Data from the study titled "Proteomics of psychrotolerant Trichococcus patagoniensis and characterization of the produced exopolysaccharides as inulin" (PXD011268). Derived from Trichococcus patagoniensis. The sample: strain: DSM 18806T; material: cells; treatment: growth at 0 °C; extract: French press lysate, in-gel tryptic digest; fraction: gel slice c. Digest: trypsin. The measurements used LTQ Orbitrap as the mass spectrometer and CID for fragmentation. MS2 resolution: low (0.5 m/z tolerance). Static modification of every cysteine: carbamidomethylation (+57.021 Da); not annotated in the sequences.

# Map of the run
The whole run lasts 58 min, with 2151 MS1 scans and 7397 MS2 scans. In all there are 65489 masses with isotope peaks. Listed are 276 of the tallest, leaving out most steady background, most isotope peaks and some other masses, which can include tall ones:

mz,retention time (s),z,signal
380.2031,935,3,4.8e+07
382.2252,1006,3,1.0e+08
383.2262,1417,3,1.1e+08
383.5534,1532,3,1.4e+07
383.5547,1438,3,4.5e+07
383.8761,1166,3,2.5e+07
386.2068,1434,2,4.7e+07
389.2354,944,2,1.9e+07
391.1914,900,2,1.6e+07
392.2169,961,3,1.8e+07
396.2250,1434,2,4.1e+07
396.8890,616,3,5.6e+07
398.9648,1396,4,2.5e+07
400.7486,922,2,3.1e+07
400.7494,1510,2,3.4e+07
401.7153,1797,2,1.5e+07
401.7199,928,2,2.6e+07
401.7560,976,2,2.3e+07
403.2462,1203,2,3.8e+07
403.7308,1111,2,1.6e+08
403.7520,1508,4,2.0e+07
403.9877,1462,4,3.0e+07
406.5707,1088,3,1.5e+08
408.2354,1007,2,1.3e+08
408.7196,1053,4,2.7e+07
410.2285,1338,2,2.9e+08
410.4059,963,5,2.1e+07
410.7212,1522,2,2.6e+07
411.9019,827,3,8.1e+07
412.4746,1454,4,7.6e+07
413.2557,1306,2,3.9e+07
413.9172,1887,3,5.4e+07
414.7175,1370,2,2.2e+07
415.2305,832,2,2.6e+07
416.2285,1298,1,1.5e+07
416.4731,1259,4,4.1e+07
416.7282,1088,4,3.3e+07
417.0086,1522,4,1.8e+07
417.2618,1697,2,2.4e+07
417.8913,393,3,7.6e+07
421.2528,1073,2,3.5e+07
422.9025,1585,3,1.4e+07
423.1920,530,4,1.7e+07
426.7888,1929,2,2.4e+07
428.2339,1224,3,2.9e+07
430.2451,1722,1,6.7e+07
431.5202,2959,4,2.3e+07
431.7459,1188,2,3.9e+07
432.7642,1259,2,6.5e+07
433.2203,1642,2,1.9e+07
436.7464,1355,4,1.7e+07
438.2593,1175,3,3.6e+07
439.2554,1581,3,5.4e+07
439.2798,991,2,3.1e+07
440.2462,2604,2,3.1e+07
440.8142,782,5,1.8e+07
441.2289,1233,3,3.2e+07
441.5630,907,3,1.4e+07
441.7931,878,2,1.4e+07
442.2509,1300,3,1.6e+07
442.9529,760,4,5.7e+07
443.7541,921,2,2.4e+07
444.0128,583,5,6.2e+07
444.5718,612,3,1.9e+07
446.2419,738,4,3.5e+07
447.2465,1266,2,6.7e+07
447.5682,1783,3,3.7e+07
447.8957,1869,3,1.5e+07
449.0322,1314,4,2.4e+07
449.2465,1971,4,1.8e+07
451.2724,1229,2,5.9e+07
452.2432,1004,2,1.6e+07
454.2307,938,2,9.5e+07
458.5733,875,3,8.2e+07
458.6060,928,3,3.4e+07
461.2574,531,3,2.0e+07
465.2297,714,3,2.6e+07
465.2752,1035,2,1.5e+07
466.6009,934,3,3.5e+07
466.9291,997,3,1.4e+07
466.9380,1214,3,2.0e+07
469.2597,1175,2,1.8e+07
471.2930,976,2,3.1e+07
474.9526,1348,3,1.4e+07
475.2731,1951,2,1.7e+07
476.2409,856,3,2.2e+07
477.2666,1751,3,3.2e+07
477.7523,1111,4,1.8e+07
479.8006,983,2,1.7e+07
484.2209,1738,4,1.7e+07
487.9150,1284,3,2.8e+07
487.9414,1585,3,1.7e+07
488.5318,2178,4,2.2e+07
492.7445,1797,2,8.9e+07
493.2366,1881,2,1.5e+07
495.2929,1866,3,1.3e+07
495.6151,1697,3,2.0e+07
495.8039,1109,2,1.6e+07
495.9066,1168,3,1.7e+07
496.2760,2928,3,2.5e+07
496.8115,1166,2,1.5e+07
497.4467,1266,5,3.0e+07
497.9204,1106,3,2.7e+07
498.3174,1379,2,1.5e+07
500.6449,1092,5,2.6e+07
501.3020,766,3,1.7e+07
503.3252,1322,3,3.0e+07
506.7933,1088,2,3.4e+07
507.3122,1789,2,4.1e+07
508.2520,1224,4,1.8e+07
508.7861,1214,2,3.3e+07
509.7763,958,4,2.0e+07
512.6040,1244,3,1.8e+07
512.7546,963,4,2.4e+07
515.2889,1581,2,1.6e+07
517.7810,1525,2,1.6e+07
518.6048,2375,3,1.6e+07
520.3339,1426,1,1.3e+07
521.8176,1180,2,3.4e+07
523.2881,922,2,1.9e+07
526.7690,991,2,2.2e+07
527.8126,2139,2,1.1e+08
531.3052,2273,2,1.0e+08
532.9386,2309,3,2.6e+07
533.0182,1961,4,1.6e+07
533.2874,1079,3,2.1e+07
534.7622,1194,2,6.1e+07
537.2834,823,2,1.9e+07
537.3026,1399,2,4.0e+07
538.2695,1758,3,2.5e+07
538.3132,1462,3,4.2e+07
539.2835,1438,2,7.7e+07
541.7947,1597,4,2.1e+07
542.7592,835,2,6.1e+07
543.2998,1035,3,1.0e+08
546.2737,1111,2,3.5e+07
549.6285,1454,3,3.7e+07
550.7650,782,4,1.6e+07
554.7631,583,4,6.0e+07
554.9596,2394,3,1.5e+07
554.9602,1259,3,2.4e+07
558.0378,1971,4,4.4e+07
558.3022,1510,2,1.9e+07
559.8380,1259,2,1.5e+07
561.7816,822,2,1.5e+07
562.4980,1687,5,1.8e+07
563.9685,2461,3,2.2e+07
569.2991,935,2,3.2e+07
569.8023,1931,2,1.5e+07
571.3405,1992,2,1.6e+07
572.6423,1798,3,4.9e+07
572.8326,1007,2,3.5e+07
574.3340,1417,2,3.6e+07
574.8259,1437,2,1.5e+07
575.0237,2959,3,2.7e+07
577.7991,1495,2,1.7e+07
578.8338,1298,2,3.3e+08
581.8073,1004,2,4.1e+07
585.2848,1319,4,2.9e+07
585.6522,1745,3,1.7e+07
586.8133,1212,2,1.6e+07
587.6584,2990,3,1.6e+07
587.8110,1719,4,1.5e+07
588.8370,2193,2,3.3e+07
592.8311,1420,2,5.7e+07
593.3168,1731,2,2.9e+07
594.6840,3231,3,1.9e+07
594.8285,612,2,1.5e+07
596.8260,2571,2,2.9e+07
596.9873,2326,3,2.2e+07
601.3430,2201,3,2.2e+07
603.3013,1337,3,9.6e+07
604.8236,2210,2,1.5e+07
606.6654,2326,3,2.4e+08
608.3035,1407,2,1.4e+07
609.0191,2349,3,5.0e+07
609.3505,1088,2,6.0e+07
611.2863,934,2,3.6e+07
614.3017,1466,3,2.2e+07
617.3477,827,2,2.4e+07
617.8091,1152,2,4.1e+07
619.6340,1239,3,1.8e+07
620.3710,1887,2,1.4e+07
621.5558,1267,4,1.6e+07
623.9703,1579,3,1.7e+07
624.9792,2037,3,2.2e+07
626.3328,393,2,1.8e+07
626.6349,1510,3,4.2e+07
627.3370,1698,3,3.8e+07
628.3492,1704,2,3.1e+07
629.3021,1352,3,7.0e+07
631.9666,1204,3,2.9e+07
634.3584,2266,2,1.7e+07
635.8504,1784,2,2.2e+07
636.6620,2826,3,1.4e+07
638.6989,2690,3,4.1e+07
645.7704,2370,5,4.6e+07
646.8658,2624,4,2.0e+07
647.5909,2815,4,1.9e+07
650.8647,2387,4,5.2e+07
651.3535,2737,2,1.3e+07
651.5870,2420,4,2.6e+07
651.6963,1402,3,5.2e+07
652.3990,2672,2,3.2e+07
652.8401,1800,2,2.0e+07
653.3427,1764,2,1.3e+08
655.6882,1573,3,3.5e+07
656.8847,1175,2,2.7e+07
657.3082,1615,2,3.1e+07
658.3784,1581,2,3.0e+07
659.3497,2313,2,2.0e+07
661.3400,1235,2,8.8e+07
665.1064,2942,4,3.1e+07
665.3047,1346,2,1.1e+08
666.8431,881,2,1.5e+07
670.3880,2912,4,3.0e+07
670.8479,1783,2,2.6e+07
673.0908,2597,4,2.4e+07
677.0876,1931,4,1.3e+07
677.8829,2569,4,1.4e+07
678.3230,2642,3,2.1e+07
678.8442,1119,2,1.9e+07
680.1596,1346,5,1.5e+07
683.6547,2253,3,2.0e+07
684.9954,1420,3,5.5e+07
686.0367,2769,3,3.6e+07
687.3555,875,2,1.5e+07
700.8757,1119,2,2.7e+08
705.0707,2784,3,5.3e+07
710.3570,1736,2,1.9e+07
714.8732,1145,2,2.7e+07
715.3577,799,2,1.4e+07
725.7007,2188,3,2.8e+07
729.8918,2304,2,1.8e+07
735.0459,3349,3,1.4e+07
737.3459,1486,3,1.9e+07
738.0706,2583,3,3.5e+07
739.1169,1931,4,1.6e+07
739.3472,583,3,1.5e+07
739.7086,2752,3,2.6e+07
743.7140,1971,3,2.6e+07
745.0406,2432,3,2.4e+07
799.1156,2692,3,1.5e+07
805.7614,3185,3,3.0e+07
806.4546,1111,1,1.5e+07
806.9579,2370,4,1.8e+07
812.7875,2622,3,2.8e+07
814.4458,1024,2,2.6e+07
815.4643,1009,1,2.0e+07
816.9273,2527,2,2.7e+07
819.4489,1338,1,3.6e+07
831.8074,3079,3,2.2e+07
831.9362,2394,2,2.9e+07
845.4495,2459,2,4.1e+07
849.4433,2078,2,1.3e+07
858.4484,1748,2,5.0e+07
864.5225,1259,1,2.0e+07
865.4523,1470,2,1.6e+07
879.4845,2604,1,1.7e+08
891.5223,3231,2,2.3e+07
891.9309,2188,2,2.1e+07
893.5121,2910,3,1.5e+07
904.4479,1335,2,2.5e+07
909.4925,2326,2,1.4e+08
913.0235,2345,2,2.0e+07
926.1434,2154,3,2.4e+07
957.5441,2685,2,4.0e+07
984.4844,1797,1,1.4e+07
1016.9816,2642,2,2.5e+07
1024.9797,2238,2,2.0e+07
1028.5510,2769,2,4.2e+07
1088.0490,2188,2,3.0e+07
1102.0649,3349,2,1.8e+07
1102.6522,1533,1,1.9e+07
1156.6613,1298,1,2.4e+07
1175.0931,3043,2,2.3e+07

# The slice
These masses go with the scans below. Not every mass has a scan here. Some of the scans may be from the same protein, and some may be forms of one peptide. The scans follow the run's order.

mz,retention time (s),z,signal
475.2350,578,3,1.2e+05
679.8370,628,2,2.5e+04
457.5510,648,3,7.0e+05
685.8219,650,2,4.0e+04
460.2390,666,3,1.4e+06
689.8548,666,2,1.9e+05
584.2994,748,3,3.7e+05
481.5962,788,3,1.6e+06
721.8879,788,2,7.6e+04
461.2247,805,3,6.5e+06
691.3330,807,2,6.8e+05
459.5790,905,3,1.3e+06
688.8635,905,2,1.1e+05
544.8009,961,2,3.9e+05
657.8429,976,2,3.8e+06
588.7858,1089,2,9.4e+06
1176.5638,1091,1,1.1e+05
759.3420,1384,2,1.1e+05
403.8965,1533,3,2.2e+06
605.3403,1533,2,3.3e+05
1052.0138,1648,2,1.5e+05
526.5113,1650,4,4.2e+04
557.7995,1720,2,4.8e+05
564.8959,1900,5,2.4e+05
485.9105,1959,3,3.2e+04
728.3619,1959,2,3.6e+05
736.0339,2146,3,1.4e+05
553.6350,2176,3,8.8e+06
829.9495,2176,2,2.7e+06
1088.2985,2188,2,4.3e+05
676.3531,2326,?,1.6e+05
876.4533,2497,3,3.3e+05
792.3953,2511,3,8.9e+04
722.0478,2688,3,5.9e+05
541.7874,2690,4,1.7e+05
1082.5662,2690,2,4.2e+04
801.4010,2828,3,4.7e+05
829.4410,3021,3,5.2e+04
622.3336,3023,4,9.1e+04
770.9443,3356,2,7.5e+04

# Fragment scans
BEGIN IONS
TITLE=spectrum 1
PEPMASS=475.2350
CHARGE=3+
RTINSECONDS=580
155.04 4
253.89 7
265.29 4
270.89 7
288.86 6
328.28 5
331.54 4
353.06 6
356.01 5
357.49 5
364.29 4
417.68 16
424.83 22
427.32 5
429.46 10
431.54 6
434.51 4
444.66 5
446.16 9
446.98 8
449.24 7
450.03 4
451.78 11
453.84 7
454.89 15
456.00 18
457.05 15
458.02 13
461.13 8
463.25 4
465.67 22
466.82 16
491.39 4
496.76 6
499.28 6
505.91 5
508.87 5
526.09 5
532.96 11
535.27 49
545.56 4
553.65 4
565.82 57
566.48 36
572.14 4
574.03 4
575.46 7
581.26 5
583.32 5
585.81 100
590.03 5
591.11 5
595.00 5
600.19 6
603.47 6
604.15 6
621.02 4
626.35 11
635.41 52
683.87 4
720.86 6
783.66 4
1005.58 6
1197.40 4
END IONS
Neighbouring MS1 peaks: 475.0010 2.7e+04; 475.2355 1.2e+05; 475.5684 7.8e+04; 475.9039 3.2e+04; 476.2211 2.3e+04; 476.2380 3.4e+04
Matched peaks: none made
ID: no peptide assigned

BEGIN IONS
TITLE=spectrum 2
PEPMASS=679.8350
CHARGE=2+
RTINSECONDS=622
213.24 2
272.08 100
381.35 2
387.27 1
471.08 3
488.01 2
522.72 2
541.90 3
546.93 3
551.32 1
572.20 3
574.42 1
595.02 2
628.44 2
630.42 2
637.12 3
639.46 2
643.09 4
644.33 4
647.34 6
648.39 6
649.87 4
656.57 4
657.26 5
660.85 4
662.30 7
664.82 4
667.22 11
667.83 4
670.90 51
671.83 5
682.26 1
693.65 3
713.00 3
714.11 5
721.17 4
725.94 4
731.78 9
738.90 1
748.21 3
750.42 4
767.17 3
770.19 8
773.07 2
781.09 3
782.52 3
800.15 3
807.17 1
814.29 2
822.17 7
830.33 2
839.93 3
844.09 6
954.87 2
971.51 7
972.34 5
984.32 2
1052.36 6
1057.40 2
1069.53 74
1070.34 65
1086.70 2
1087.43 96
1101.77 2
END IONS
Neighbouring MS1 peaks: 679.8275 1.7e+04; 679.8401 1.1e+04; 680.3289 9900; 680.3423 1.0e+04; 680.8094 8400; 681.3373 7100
Matched peaks: y2 = 272.08; precursor-H2O^2+ = 670.90; b6-NH3 = 714.11; b9-H2O = 1069.53; b9 = 1087.43
ID: QEEKTDQIDPR (90%)
Source protein: Nucleic acid-binding protein (C8U37_101108, A0A2T5IR17)

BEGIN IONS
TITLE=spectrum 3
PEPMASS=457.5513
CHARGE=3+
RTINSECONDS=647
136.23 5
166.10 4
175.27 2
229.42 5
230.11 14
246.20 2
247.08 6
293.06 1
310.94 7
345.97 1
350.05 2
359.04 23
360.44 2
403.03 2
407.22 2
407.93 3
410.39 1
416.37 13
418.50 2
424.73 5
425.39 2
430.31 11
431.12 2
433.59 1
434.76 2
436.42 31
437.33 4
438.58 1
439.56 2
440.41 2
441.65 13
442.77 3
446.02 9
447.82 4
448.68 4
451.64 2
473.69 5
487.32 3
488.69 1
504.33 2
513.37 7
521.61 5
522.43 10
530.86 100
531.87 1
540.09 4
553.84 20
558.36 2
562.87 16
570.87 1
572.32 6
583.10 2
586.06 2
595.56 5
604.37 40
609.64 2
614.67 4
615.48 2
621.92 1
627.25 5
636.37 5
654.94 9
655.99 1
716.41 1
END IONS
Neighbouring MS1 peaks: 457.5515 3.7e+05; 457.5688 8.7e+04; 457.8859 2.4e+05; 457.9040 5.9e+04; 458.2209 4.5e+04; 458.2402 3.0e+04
Matched peaks: b2 = 310.94; y3 = 359.04; y7^2+ = 416.37; y8^2+ = 473.69; y4 = 487.32; y9^2+ = 530.86; b4 = 540.09; b9^2+ = 562.87; y10^2+ = 604.37; b5 = 654.94; b5 M+1 = 655.99
ID: YM(+15.99)NDDTQKLAR (99%)
Source protein: Phosphoserine phosphatase (C8U37_11423, A0A2T5IHH9)

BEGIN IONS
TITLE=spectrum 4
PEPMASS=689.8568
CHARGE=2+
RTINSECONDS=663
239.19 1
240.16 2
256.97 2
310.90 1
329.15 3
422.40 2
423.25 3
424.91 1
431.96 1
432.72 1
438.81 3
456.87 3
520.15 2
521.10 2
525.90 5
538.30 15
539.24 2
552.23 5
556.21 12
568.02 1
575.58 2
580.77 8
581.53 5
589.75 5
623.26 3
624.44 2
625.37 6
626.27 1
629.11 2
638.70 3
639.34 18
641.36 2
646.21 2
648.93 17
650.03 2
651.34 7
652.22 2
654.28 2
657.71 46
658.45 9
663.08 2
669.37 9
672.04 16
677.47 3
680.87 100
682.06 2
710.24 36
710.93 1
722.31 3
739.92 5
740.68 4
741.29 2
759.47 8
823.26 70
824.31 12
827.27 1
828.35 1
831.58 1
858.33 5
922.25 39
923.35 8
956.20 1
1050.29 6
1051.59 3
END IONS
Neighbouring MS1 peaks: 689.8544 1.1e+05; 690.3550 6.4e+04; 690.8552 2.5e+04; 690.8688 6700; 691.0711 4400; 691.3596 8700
Matched peaks: b3 = 329.15; y3 = 423.25; y9^2+ = 525.90; b5-H2O = 538.30; y4 = 552.23; b5 = 556.21; y10^2+ = 589.75; y11^2+ = 625.37; y5 = 639.34; b6-H2O = 651.34; b6 = 669.37; precursor-H2O^2+ = 680.87; y6 = 710.24; b7-H2O = 722.31; y7 = 823.26; y7 M+1 = 824.31; y8 = 922.25; y8 M+1 = 923.35
ID: EAQKVLASEM(+15.99)TR (99%)
Source protein: Tyrosine--tRNA ligase (tyrS, A0A2T5IPC6)

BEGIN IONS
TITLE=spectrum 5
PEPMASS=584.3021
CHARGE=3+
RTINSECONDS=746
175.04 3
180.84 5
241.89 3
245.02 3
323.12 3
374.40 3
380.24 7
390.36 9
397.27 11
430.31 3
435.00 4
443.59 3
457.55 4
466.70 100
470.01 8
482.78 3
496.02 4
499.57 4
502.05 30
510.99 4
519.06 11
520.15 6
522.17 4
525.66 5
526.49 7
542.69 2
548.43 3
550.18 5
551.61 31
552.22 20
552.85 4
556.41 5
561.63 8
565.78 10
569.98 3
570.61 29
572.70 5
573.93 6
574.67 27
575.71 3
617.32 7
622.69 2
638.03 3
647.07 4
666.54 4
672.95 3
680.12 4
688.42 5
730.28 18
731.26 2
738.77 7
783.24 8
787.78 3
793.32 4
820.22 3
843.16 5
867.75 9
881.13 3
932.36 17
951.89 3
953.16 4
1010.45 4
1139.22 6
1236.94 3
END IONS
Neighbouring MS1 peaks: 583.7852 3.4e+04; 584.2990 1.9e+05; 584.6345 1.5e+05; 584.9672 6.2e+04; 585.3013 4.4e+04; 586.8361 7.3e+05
Matched peaks: none made
ID: not identified

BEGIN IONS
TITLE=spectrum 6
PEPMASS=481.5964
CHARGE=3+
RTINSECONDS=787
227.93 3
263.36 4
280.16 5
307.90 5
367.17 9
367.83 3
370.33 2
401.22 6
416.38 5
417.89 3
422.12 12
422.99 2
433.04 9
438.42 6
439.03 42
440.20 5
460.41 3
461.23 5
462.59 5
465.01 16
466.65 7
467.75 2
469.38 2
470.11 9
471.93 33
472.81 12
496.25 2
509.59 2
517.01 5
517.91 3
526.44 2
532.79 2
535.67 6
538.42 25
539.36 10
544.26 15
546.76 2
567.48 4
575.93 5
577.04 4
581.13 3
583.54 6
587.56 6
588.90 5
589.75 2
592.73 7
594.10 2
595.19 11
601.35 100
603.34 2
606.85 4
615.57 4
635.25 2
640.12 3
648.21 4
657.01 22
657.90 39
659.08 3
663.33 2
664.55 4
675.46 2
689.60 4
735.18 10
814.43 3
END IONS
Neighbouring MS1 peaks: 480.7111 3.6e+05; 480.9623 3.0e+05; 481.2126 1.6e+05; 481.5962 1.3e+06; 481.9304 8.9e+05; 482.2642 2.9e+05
Matched peaks: y12^3+ = 439.03; y5 or y10^2+ = 544.26; b6-NH3 = 595.19; y11^2+ = 601.35; y12^2+ = 657.90
ID: GAINQQTDAAGLRK (90%)
Source protein: Tyrosine--tRNA ligase (tyrS, A0A2T5IPC6)

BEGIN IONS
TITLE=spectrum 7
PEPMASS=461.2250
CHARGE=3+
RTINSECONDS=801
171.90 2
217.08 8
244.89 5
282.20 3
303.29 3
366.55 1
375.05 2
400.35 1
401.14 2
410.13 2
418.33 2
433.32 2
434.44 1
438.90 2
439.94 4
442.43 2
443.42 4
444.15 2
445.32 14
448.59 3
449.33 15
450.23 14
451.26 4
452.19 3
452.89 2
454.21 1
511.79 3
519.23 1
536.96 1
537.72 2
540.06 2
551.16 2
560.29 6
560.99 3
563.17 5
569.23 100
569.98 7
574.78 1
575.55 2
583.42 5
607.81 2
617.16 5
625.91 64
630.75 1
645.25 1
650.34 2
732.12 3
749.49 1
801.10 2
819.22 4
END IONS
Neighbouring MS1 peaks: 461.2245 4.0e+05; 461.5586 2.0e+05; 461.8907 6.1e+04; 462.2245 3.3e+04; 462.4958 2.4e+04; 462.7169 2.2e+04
Matched peaks: a2 = 217.08; b2 = 244.89; y4^2+ = 282.20; y8^2+ = 511.79; b9^2+ = 540.06; y4 = 563.17; y9^2+ = 569.23; y10^2+ = 625.91; y5 = 650.34; b6 = 732.12; b7 = 819.22
ID: MIDRESSLM(+15.99)QR (99%)
Source protein: Nucleic acid-binding protein (C8U37_101108, A0A2T5IR17)

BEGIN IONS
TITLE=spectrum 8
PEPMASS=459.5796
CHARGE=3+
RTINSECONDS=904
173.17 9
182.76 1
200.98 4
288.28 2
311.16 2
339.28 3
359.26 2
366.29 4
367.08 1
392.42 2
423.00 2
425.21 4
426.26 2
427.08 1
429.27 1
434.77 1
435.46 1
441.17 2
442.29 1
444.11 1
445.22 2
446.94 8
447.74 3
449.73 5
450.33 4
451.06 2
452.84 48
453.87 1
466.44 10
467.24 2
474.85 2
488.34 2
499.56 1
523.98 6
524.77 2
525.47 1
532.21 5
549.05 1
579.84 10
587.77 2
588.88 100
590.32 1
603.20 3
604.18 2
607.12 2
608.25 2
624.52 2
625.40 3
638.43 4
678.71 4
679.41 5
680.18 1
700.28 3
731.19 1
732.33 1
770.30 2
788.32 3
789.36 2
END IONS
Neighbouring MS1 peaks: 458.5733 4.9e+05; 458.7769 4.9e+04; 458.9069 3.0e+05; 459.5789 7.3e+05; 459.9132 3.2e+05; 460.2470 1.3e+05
Matched peaks: a2 = 173.17; b2 = 200.98; y5^2+ = 339.28; y7^2+ = 474.85; y8^2+ = 532.21; y9-H2O^2+ = 579.84; y9^2+ = 588.88; y10^2+ = 638.43; b6 = 700.28
ID: TVLDRDIEKCK (98%)
Source protein: Homoserine dehydrogenase (C8U37_10196, A0A2T5IR10)

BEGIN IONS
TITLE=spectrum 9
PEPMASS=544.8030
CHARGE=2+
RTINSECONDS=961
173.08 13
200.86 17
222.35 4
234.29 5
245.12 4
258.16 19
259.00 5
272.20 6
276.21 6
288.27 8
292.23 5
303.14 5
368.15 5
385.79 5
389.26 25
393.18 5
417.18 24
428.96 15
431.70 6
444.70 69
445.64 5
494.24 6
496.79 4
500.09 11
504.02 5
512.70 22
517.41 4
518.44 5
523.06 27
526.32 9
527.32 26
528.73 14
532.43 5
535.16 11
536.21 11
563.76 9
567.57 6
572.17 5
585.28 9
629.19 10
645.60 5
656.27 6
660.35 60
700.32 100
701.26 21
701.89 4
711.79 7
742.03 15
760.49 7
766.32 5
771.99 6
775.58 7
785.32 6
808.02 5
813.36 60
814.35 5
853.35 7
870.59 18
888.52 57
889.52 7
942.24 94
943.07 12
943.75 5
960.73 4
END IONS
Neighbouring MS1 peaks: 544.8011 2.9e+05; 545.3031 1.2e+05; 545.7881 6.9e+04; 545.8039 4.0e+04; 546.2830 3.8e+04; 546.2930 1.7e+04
Compared with scan 8, this peptide measures about 288.13 Da lighter. Recurring here: scan 8's b2 and b6. Shifted by that mass, divided by the ion's charge: scan 8's y9^2+ to 444.70 (y7^2+ here), y10^2+ to 494.24 (y8^2+ here).
Matched peaks: a2 = 173.08; b2 = 200.86; y2-H2O = 258.16; y2 = 276.21; y3 = 389.26; b4 = 428.96; y7^2+ = 444.70; y8^2+ = 494.24; b5 = 585.28; y5 = 660.35; b6 = 700.32; b6 M+1 = 701.26; b7 = 813.36; b7 M+1 = 814.35; y7 = 888.52; y7 M+1 = 889.52; b8 = 942.24; b8 M+1 = 943.07
ID: TVLDRDIEK (99%)
Source protein: Homoserine dehydrogenase (C8U37_10196, A0A2T5IR10)

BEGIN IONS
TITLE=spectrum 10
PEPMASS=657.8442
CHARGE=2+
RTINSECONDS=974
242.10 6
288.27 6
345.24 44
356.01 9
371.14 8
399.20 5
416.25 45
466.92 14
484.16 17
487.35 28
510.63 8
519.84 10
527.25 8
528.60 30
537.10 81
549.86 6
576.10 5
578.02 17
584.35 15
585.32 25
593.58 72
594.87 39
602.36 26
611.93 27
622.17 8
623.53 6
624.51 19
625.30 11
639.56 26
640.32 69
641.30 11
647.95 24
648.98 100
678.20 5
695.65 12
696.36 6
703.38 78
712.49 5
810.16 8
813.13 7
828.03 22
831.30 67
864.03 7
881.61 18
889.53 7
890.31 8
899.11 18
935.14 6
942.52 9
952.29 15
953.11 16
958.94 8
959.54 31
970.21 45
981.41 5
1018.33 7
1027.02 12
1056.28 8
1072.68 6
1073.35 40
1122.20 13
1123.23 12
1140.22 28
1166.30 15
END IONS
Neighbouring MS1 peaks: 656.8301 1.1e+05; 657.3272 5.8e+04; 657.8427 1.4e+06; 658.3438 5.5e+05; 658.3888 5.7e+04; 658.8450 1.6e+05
Matched peaks: b3 = 242.10; y2 = 288.27; y3 = 345.24; b4 = 356.01; y4-NH3 = 399.20; y4 = 416.25; b5-NH3 = 466.92; b5 = 484.16; y5 = 487.35; y10^2+ = 537.10; y11^2+ = 593.58; y6 = 602.36; precursor-H2O^2+ = 648.98; b7-NH3 = 696.36; y7 = 703.38; b8-H2O = 810.16; y8 = 831.30; b9 = 899.11; b10-H2O = 952.29; y9 = 959.54; b10 = 970.21; y10 = 1073.35; b12 = 1140.22
ID: GAINQQTDAAGLR (99%)
Source protein: Tyrosine--tRNA ligase (tyrS, A0A2T5IPC6)

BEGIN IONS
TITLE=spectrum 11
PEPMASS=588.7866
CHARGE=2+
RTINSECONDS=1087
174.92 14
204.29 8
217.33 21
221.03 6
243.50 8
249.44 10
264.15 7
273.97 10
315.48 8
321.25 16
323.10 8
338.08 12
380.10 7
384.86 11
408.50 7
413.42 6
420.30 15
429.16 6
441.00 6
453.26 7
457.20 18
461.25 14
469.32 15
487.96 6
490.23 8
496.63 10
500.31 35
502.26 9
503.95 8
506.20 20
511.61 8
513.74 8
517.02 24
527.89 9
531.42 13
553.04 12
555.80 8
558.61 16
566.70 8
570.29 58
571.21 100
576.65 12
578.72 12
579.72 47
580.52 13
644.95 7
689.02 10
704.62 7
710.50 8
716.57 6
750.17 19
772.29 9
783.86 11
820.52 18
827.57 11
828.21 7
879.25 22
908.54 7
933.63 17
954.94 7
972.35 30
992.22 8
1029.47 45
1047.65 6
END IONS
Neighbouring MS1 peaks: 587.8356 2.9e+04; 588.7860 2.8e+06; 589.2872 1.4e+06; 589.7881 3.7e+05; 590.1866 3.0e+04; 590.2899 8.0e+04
Matched peaks: y8^2+ = 496.63; y4 = 506.20; precursor-H2O^2+ = 579.72; y6 = 750.17; y7 = 879.25; y8 = 992.22; b9 = 1029.47
ID: ALLEDEEKTE (99%)
Source protein: Nucleic acid-binding protein (C8U37_101108, A0A2T5IR17)

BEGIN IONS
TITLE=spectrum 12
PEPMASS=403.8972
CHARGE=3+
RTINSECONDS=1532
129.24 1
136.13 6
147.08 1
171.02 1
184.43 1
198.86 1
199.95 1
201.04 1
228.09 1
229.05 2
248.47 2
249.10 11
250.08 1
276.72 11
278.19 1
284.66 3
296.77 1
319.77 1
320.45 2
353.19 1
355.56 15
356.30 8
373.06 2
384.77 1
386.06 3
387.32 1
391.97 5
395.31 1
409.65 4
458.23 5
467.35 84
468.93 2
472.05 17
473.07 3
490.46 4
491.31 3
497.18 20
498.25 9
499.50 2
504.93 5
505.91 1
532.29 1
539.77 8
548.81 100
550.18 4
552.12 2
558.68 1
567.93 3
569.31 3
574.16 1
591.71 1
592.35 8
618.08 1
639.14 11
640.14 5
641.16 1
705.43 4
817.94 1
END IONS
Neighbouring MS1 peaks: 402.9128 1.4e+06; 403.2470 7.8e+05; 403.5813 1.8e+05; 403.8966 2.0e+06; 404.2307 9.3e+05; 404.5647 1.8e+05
Matched peaks: immonium Y = 136.13; a2 = 249.10; b3 = 391.97; y7^2+ = 409.65; y8^2+ = 467.35; y9^2+ = 548.81; y5 = 592.35; y6 = 705.43
ID: IYDLLTSKEK (99%)
Source protein: Exopolysaccharide biosynthesis polyprenyl glycosylphosphotransferase (C8U37_106172, A0A2T5IMJ7)

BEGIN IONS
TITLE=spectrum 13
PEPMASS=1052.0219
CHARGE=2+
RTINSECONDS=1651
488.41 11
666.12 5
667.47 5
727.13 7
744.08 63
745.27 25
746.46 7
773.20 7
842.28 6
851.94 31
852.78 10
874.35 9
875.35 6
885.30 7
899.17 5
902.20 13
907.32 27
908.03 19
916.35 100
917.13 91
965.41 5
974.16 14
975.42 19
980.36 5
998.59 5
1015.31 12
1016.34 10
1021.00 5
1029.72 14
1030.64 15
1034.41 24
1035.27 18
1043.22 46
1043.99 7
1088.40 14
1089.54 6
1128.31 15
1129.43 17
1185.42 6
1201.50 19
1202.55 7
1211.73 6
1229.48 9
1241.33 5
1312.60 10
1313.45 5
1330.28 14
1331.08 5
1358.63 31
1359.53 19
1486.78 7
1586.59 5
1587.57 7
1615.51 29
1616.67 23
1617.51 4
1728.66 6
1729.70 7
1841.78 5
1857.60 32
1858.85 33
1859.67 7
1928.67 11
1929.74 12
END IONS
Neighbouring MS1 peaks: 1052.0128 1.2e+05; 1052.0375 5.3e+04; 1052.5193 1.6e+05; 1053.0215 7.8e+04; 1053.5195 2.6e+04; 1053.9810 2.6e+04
Matched peaks: y6-H2O = 727.13; y12^2+ or b13^2+ = 744.08; b7 = 773.20; y14^2+ = 851.94; y7 = 874.35; y7 M+1 = 875.35; b8-NH3 = 885.30; b8 = 902.20; y15-H2O^2+ = 907.32; y15^2+ = 916.35; y16^2+ = 974.16; y8 = 975.42; b9 = 1015.31; precursor-H2O^2+ = 1043.22; y9 = 1088.40; y9 M+1 = 1089.54; b10 = 1128.31; y10 = 1201.50; y10 M+1 = 1202.55; b11 = 1229.48; y11-H2O = 1312.60; y11 = 1330.28; y11 M+1 = 1331.08; b12 = 1358.63; b12 M+1 = 1359.53; a14 = 1587.57; b14 or y13 = 1615.51; b15 = 1728.66; b15 M+1 = 1729.70; b16 = 1857.60; b17 = 1928.67; b17 M+1 = 1929.74
ID: GVDESEREILTEQEIEAR (99%)
Source protein: Exopolysaccharide biosynthesis polyprenyl glycosylphosphotransferase (C8U37_106172, A0A2T5IMJ7)

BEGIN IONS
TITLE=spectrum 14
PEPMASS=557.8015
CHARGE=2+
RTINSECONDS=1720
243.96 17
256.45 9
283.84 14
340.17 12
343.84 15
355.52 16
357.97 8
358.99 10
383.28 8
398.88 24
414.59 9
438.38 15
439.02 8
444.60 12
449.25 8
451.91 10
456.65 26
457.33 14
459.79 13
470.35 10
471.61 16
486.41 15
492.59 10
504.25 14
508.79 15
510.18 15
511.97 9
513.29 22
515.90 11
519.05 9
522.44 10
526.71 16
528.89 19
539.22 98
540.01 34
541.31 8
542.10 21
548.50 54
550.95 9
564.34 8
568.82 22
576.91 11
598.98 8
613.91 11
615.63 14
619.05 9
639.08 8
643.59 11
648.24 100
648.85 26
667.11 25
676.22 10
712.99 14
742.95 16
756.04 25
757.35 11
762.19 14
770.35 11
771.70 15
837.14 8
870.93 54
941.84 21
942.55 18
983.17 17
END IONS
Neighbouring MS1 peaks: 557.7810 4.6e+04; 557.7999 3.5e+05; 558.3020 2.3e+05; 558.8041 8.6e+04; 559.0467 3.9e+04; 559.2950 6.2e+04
Matched peaks: y2 = 243.96; b5 = 357.97; y3 = 358.99; y7^2+ = 414.59; b6-H2O = 439.02; precursor-H2O^2+ = 548.50; b8 = 756.04; y6 = 757.35; b9 = 870.93
ID: TAGGAVWLDPK (99%)
Source protein: Tyrosine--tRNA ligase (tyrS, A0A2T5IPC6)

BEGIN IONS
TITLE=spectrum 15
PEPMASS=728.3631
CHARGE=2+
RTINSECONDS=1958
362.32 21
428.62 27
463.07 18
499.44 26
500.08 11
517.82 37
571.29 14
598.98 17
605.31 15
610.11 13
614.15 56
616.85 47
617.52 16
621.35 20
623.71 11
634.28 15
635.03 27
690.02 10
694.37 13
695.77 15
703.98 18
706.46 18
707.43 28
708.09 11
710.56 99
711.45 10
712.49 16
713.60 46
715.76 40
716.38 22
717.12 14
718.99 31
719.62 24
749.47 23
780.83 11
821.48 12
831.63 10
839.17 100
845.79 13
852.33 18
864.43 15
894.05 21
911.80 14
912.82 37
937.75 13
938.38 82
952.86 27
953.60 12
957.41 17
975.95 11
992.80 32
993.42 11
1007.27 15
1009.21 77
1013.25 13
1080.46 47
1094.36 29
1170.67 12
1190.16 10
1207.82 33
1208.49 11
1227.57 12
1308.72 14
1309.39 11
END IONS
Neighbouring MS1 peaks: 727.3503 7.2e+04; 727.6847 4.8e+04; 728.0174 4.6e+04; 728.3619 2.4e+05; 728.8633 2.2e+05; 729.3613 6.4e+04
Matched peaks: y4 = 463.07; b5-H2O = 500.08; b5 = 517.82; y5 = 610.11; y11^2+ = 614.15; precursor-H2O^2+ = 718.99; y7 = 839.17; y8 = 938.38; b9 = 993.42; y9 = 1009.21; y10 = 1080.46; b10 = 1094.36; b11 = 1208.49; y11 = 1227.57; b12 = 1309.39
ID: EVFAAVDNFTNTK (99%)
Source protein: Exopolysaccharide biosynthesis polyprenyl glycosylphosphotransferase (C8U37_106172, A0A2T5IMJ7)

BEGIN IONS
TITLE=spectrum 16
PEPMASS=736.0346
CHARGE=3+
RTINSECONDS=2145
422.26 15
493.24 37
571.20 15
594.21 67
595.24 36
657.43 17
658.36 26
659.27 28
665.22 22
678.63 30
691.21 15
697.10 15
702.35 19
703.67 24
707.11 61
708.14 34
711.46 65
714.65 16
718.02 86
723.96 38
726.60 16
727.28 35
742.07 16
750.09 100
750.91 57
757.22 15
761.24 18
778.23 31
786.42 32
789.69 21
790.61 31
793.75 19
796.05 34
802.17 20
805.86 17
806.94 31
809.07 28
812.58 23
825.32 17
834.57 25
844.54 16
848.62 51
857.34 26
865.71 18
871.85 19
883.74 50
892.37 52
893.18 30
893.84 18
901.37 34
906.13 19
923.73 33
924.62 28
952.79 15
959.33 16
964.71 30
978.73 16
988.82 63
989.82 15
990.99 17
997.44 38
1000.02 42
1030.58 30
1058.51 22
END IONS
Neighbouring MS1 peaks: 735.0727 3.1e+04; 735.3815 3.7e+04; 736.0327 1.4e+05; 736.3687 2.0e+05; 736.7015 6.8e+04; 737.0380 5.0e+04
Matched peaks: y3 = 422.26; y4 = 493.24; y5 = 594.21; y6 = 707.11; y6 M+1 = 708.14; b14^2+ = 750.09; y7 = 778.23; b7 = 802.17; b15^2+ = 806.94; b16^2+ = 857.34; y8 = 892.37; y8 M+1 = 893.18; b8 = 901.37; y18^2+ = 997.44; b19^2+ = 1030.58
ID: VLQSMDQVVENANALTAQM(+15.99)K (99%)
Source protein: Tyrosine--tRNA ligase (tyrS, A0A2T5IPC6)

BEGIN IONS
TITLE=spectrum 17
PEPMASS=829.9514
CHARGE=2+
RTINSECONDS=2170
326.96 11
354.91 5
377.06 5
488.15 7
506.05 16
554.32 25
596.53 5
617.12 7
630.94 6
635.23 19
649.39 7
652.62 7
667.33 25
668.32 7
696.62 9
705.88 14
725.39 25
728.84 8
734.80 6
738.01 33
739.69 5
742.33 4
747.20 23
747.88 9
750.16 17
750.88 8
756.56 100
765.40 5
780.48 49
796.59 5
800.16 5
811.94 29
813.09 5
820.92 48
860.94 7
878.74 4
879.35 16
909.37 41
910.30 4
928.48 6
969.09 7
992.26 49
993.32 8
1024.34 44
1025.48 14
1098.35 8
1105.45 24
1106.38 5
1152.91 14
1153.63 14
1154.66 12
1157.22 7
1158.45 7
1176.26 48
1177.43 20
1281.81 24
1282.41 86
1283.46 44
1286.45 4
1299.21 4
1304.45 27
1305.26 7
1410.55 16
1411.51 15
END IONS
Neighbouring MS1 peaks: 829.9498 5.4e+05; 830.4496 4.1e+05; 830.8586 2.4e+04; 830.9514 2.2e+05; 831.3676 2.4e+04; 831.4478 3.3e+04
Compared with scan 11, this peptide measures about 482.33 Da heavier. Recurring here: that scan's y4, y6, y7 and y8. Shifted by that mass, divided by the ion's charge: scan 11's y8^2+ to 738.01 (y13^2+ here).
Matched peaks: a4 = 326.96; b4 = 354.91; y3 = 377.06; y4 = 506.05; b6 = 554.32; y5-H2O = 617.12; y5 = 635.23; b7-H2O = 649.39; y11^2+ = 652.62; b7 = 667.33; b7 M+1 = 668.32; b13^2+ = 705.88; y13^2+ = 738.01; y6 = 750.16; b14^2+ = 756.56; b8 = 780.48; precursor-H2O^2+ = 820.92; y7 = 879.35; b9 = 909.37; b9 M+1 = 910.30; y8 = 992.26; y8 M+1 = 993.32; b10 = 1024.34; b10 M+1 = 1025.48; y9 = 1105.45; y9 M+1 = 1106.38; b11 = 1153.63; b11 M+1 = 1154.66; y10 = 1176.26; y10 M+1 = 1177.43; b12 = 1282.41; b12 M+1 = 1283.46; y11-H2O = 1286.45; y11 = 1304.45; y11 M+1 = 1305.26; b13 = 1410.55; b13 M+1 = 1411.51
ID: LAGLKALLEDEEKTE (99%)
Source protein: Nucleic acid-binding protein (C8U37_101108, A0A2T5IR17)

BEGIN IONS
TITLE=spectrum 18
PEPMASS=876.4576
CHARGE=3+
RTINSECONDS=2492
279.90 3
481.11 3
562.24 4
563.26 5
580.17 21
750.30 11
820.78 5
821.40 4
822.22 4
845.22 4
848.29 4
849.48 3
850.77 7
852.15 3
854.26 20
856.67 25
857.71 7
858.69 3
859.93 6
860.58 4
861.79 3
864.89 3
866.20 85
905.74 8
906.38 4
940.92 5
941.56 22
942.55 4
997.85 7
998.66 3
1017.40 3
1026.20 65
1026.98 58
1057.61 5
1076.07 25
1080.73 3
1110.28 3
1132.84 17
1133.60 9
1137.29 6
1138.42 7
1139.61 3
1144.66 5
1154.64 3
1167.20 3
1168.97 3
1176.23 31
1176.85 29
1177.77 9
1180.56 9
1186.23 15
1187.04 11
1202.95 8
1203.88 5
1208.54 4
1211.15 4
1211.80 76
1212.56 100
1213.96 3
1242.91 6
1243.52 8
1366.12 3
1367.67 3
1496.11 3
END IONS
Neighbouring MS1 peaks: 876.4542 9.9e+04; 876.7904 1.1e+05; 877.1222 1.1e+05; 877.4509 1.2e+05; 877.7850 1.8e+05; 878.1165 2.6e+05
Matched peaks: none made
ID: none found

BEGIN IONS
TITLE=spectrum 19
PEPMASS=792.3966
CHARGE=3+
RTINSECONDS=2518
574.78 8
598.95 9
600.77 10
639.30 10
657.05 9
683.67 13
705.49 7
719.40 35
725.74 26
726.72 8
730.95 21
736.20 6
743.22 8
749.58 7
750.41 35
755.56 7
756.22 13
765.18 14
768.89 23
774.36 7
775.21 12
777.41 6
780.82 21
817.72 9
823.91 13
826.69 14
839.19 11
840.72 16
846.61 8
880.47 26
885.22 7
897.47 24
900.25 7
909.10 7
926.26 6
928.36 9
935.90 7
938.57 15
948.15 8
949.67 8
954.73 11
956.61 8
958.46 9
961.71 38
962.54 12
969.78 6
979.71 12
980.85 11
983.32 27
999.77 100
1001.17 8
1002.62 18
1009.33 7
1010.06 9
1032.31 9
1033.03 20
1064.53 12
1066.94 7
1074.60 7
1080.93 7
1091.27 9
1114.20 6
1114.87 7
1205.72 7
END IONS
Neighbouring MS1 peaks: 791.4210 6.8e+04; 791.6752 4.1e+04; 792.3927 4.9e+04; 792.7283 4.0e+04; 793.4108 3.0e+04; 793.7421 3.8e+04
Matched peaks: b10^2+ = 574.78; b13^2+ = 719.40; b14^2+ = 768.89; b7-H2O = 774.36; b15^2+ = 826.69; y8 = 938.57; y9 = 1009.33; b19^2+ = 1064.53
ID: VM(+15.99)IVGM(+15.99)EKEVFAAVDNFTNTK (99%)
Source protein: Exopolysaccharide biosynthesis polyprenyl glycosylphosphotransferase (C8U37_106172, A0A2T5IMJ7)

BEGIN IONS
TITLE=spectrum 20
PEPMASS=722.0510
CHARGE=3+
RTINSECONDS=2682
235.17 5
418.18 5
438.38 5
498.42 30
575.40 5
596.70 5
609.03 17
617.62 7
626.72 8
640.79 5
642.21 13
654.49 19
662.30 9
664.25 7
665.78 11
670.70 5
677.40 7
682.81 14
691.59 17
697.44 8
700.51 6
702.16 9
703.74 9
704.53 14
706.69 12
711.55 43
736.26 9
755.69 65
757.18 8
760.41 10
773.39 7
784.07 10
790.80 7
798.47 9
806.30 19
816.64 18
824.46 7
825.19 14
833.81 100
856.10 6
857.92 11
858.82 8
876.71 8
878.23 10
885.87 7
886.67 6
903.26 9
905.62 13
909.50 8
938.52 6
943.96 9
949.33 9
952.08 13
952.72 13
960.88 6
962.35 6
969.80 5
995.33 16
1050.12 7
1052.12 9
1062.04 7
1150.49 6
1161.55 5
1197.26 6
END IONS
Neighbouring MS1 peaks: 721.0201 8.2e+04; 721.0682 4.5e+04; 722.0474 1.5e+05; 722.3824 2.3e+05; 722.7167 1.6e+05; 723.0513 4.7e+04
Matched peaks: y4 = 498.42; b11^2+ = 642.21; y6 = 654.49; y7 = 711.55; b6 = 736.26; b14^2+ = 755.69; b16-H2O^2+ = 825.19; b16^2+ = 833.81; y10 = 952.72
ID: ANKCDFLYEAAVAGGVPILR (99%)
Source protein: Homoserine dehydrogenase (C8U37_10196, A0A2T5IR10)

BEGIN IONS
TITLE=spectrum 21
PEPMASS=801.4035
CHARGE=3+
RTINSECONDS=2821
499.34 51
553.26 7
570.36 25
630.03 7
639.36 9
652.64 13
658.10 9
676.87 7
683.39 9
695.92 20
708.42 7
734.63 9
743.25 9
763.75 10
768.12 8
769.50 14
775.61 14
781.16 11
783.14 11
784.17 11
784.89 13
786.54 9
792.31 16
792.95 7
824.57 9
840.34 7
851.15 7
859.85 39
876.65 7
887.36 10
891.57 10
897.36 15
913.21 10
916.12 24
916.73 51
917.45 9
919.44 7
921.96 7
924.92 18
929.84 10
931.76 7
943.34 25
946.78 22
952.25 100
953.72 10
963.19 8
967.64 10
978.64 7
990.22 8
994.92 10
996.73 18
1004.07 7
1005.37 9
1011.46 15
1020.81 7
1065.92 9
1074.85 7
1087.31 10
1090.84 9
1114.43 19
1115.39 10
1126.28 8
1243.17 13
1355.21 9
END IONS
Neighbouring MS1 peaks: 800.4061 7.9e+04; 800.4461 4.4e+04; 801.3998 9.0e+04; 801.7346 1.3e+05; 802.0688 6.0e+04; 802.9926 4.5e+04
Matched peaks: y4 = 499.34; y5-NH3 = 553.26; y5 = 570.36; y6 = 683.39; y15^2+ = 784.89; b17^2+ = 916.73; a8 = 919.44; b18^2+ = 952.25; b21^2+ = 1114.43
ID: EFAEENNLDTVSDLAALAPNLR (60%)
Source protein: Osmoprotectant transport system substrate-binding protein (C8U37_106127, A0A2T5IMF5), if the peptide is right

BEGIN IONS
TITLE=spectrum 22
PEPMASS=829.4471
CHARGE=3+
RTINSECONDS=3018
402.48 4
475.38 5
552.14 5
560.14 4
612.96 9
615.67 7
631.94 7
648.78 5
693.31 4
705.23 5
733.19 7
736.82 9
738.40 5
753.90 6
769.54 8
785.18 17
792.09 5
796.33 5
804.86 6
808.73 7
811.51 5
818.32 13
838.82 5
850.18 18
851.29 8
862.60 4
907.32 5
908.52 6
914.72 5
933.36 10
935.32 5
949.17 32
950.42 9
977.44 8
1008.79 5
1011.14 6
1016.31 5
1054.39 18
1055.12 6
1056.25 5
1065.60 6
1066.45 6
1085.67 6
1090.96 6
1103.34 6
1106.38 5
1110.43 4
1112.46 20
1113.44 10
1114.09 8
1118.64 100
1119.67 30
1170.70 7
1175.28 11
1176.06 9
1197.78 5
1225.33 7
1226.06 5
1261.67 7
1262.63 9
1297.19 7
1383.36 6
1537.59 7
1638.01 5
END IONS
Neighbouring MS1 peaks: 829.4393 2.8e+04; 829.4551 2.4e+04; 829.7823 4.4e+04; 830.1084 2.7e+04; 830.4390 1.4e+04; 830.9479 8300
Matched peaks: y9^2+ = 552.14; b10^2+ = 612.96; b11^2+ = 648.78; y6 = 733.19; y13^2+ = 769.54; b7 = 850.18; b7 M+1 = 851.29; b8 = 949.17; y18^2+ = 1054.39; y9 = 1103.34; b9 = 1112.46; b9 M+1 = 1113.44; b19^2+ = 1114.09; y19^2+ = 1118.64; b20^2+ = 1170.70; y20^2+ = 1175.28; b10 = 1225.33; y11 = 1261.67; b12 = 1383.36; y13 = 1537.59
ID: HLEEIDIVYLASQIEESEKLK (99%)
Source protein: Exopolysaccharide biosynthesis polyprenyl glycosylphosphotransferase (C8U37_106172, A0A2T5IMJ7)

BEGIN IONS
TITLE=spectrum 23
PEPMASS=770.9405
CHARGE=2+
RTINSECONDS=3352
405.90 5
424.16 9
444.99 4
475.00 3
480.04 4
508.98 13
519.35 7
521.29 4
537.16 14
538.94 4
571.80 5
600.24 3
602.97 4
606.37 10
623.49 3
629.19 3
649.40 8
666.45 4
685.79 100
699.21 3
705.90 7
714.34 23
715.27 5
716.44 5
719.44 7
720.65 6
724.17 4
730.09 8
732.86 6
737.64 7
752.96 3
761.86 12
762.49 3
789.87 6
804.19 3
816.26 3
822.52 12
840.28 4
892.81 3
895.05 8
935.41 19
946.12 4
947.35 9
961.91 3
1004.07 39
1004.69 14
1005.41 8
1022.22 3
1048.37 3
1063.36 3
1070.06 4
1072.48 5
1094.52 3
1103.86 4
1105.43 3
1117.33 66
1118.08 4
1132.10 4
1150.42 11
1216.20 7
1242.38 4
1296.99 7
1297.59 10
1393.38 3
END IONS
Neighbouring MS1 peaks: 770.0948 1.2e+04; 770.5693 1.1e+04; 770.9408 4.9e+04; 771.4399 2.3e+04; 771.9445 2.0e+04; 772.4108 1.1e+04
Matched peaks: b5 = 424.16; b6 = 537.16; y5 = 606.37; y13^2+ = 685.79; y14^2+ = 714.34; y6 = 719.44; precursor-H2O^2+ = 761.86; b9-H2O = 804.19; b9 = 822.52; b10 = 935.41; y8 = 947.35; y9 = 1004.07; y10 = 1117.33; b12 = 1150.42; b13 = 1297.59
ID: IGPGVLGDLLSQFPK (99%)
Source protein: Selenide, water dikinase (selD, A0A2T5IB92)

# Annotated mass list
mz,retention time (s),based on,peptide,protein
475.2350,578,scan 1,unknown,-
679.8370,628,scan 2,QEEKTDQIDPR,Nucleic acid-binding protein (A0A2T5IR17)
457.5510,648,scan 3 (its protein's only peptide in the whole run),YM(+15.99)NDDTQKLAR,Phosphoserine phosphatase (A0A2T5IHH9) (rests on one peptide)
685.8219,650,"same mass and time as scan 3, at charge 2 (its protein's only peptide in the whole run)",YM(+15.99)NDDTQKLAR,Phosphoserine phosphatase (A0A2T5IHH9) (rests on one peptide)
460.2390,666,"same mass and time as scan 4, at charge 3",EAQKVLASEM(+15.99)TR,tyrS
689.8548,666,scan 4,EAQKVLASEM(+15.99)TR,tyrS
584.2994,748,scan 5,unknown,-
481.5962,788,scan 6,GAINQQTDAAGLRK,tyrS
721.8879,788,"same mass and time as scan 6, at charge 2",GAINQQTDAAGLRK,tyrS
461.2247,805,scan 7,MIDRESSLM(+15.99)QR,Nucleic acid-binding protein (A0A2T5IR17)
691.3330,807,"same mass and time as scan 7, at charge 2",MIDRESSLM(+15.99)QR,Nucleic acid-binding protein (A0A2T5IR17)
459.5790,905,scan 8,TVLDRDIEKCK,Homoserine dehydrogenase (A0A2T5IR10)
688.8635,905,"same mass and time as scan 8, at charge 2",TVLDRDIEKCK,Homoserine dehydrogenase (A0A2T5IR10)
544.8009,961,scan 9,TVLDRDIEK,Homoserine dehydrogenase (A0A2T5IR10)
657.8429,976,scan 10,GAINQQTDAAGLR,tyrS
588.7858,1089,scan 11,ALLEDEEKTE,Nucleic acid-binding protein (A0A2T5IR17)
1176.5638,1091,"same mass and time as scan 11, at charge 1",ALLEDEEKTE,Nucleic acid-binding protein (A0A2T5IR17)
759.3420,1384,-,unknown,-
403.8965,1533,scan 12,IYDLLTSKEK,Exopolysaccharide biosynthesis polyprenyl glycosylphosphotransferase (A0A2T5IMJ7)
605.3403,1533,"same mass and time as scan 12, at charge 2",IYDLLTSKEK,Exopolysaccharide biosynthesis polyprenyl glycosylphosphotransferase (A0A2T5IMJ7)
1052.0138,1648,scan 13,GVDESEREILTEQEIEAR,Exopolysaccharide biosynthesis polyprenyl glycosylphosphotransferase (A0A2T5IMJ7)
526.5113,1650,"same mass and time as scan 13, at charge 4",GVDESEREILTEQEIEAR,Exopolysaccharide biosynthesis polyprenyl glycosylphosphotransferase (A0A2T5IMJ7)
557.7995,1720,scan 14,TAGGAVWLDPK,tyrS
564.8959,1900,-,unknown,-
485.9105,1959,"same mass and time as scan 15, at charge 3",EVFAAVDNFTNTK,Exopolysaccharide biosynthesis polyprenyl glycosylphosphotransferase (A0A2T5IMJ7)
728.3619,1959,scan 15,EVFAAVDNFTNTK,Exopolysaccharide biosynthesis polyprenyl glycosylphosphotransferase (A0A2T5IMJ7)
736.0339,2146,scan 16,VLQSMDQVVENANALTAQM(+15.99)K,tyrS
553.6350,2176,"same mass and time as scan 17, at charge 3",LAGLKALLEDEEKTE,Nucleic acid-binding protein (A0A2T5IR17)
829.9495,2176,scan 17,LAGLKALLEDEEKTE,Nucleic acid-binding protein (A0A2T5IR17)
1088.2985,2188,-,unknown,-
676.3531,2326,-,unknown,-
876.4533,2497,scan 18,unknown,-
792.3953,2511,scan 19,VM(+15.99)IVGM(+15.99)EKEVFAAVDNFTNTK,Exopolysaccharide biosynthesis polyprenyl glycosylphosphotransferase (A0A2T5IMJ7)
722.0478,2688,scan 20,ANKCDFLYEAAVAGGVPILR,Homoserine dehydrogenase (A0A2T5IR10)
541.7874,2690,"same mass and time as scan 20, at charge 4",ANKCDFLYEAAVAGGVPILR,Homoserine dehydrogenase (A0A2T5IR10)
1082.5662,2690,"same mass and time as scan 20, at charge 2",ANKCDFLYEAAVAGGVPILR,Homoserine dehydrogenase (A0A2T5IR10)
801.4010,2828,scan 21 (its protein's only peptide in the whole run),EFAEENNLDTVSDLAALAPNLR (uncertain),"Osmoprotectant transport system substrate-binding protein (A0A2T5IMF5), if the peptide is right (rests on one peptide)"
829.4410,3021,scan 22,HLEEIDIVYLASQIEESEKLK,Exopolysaccharide biosynthesis polyprenyl glycosylphosphotransferase (A0A2T5IMJ7)
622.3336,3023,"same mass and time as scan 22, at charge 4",HLEEIDIVYLASQIEESEKLK,Exopolysaccharide biosynthesis polyprenyl glycosylphosphotransferase (A0A2T5IMJ7)
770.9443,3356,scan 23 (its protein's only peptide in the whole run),IGPGVLGDLLSQFPK,selD (rests on one peptide)

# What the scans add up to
- Scans 2, 7, 11 and 17: 4 peptides of Nucleic acid-binding protein (C8U37_101108, A0A2T5IR17). These scans cover residues 40-50 and 179-204 of its 204 residues.
- Scans 4, 6, 10, 14 and 16: 5 peptides of Tyrosine--tRNA ligase (tyrS, A0A2T5IPC6). These scans cover residues 11-24, 87-106, 234-244 and 293-304 of its 420 residues.
- Scans 8, 9 and 20: 3 peptides of Homoserine dehydrogenase (C8U37_10196, A0A2T5IR10). These scans cover residues 42-52 and 122-141 of its 429 residues.
- Scans 12, 13, 15, 19 and 22: 5 peptides of Exopolysaccharide biosynthesis polyprenyl glycosylphosphotransferase (C8U37_106172, A0A2T5IMJ7). These scans cover residues 141-161, 182-212 and 441-458 of its 464 residues.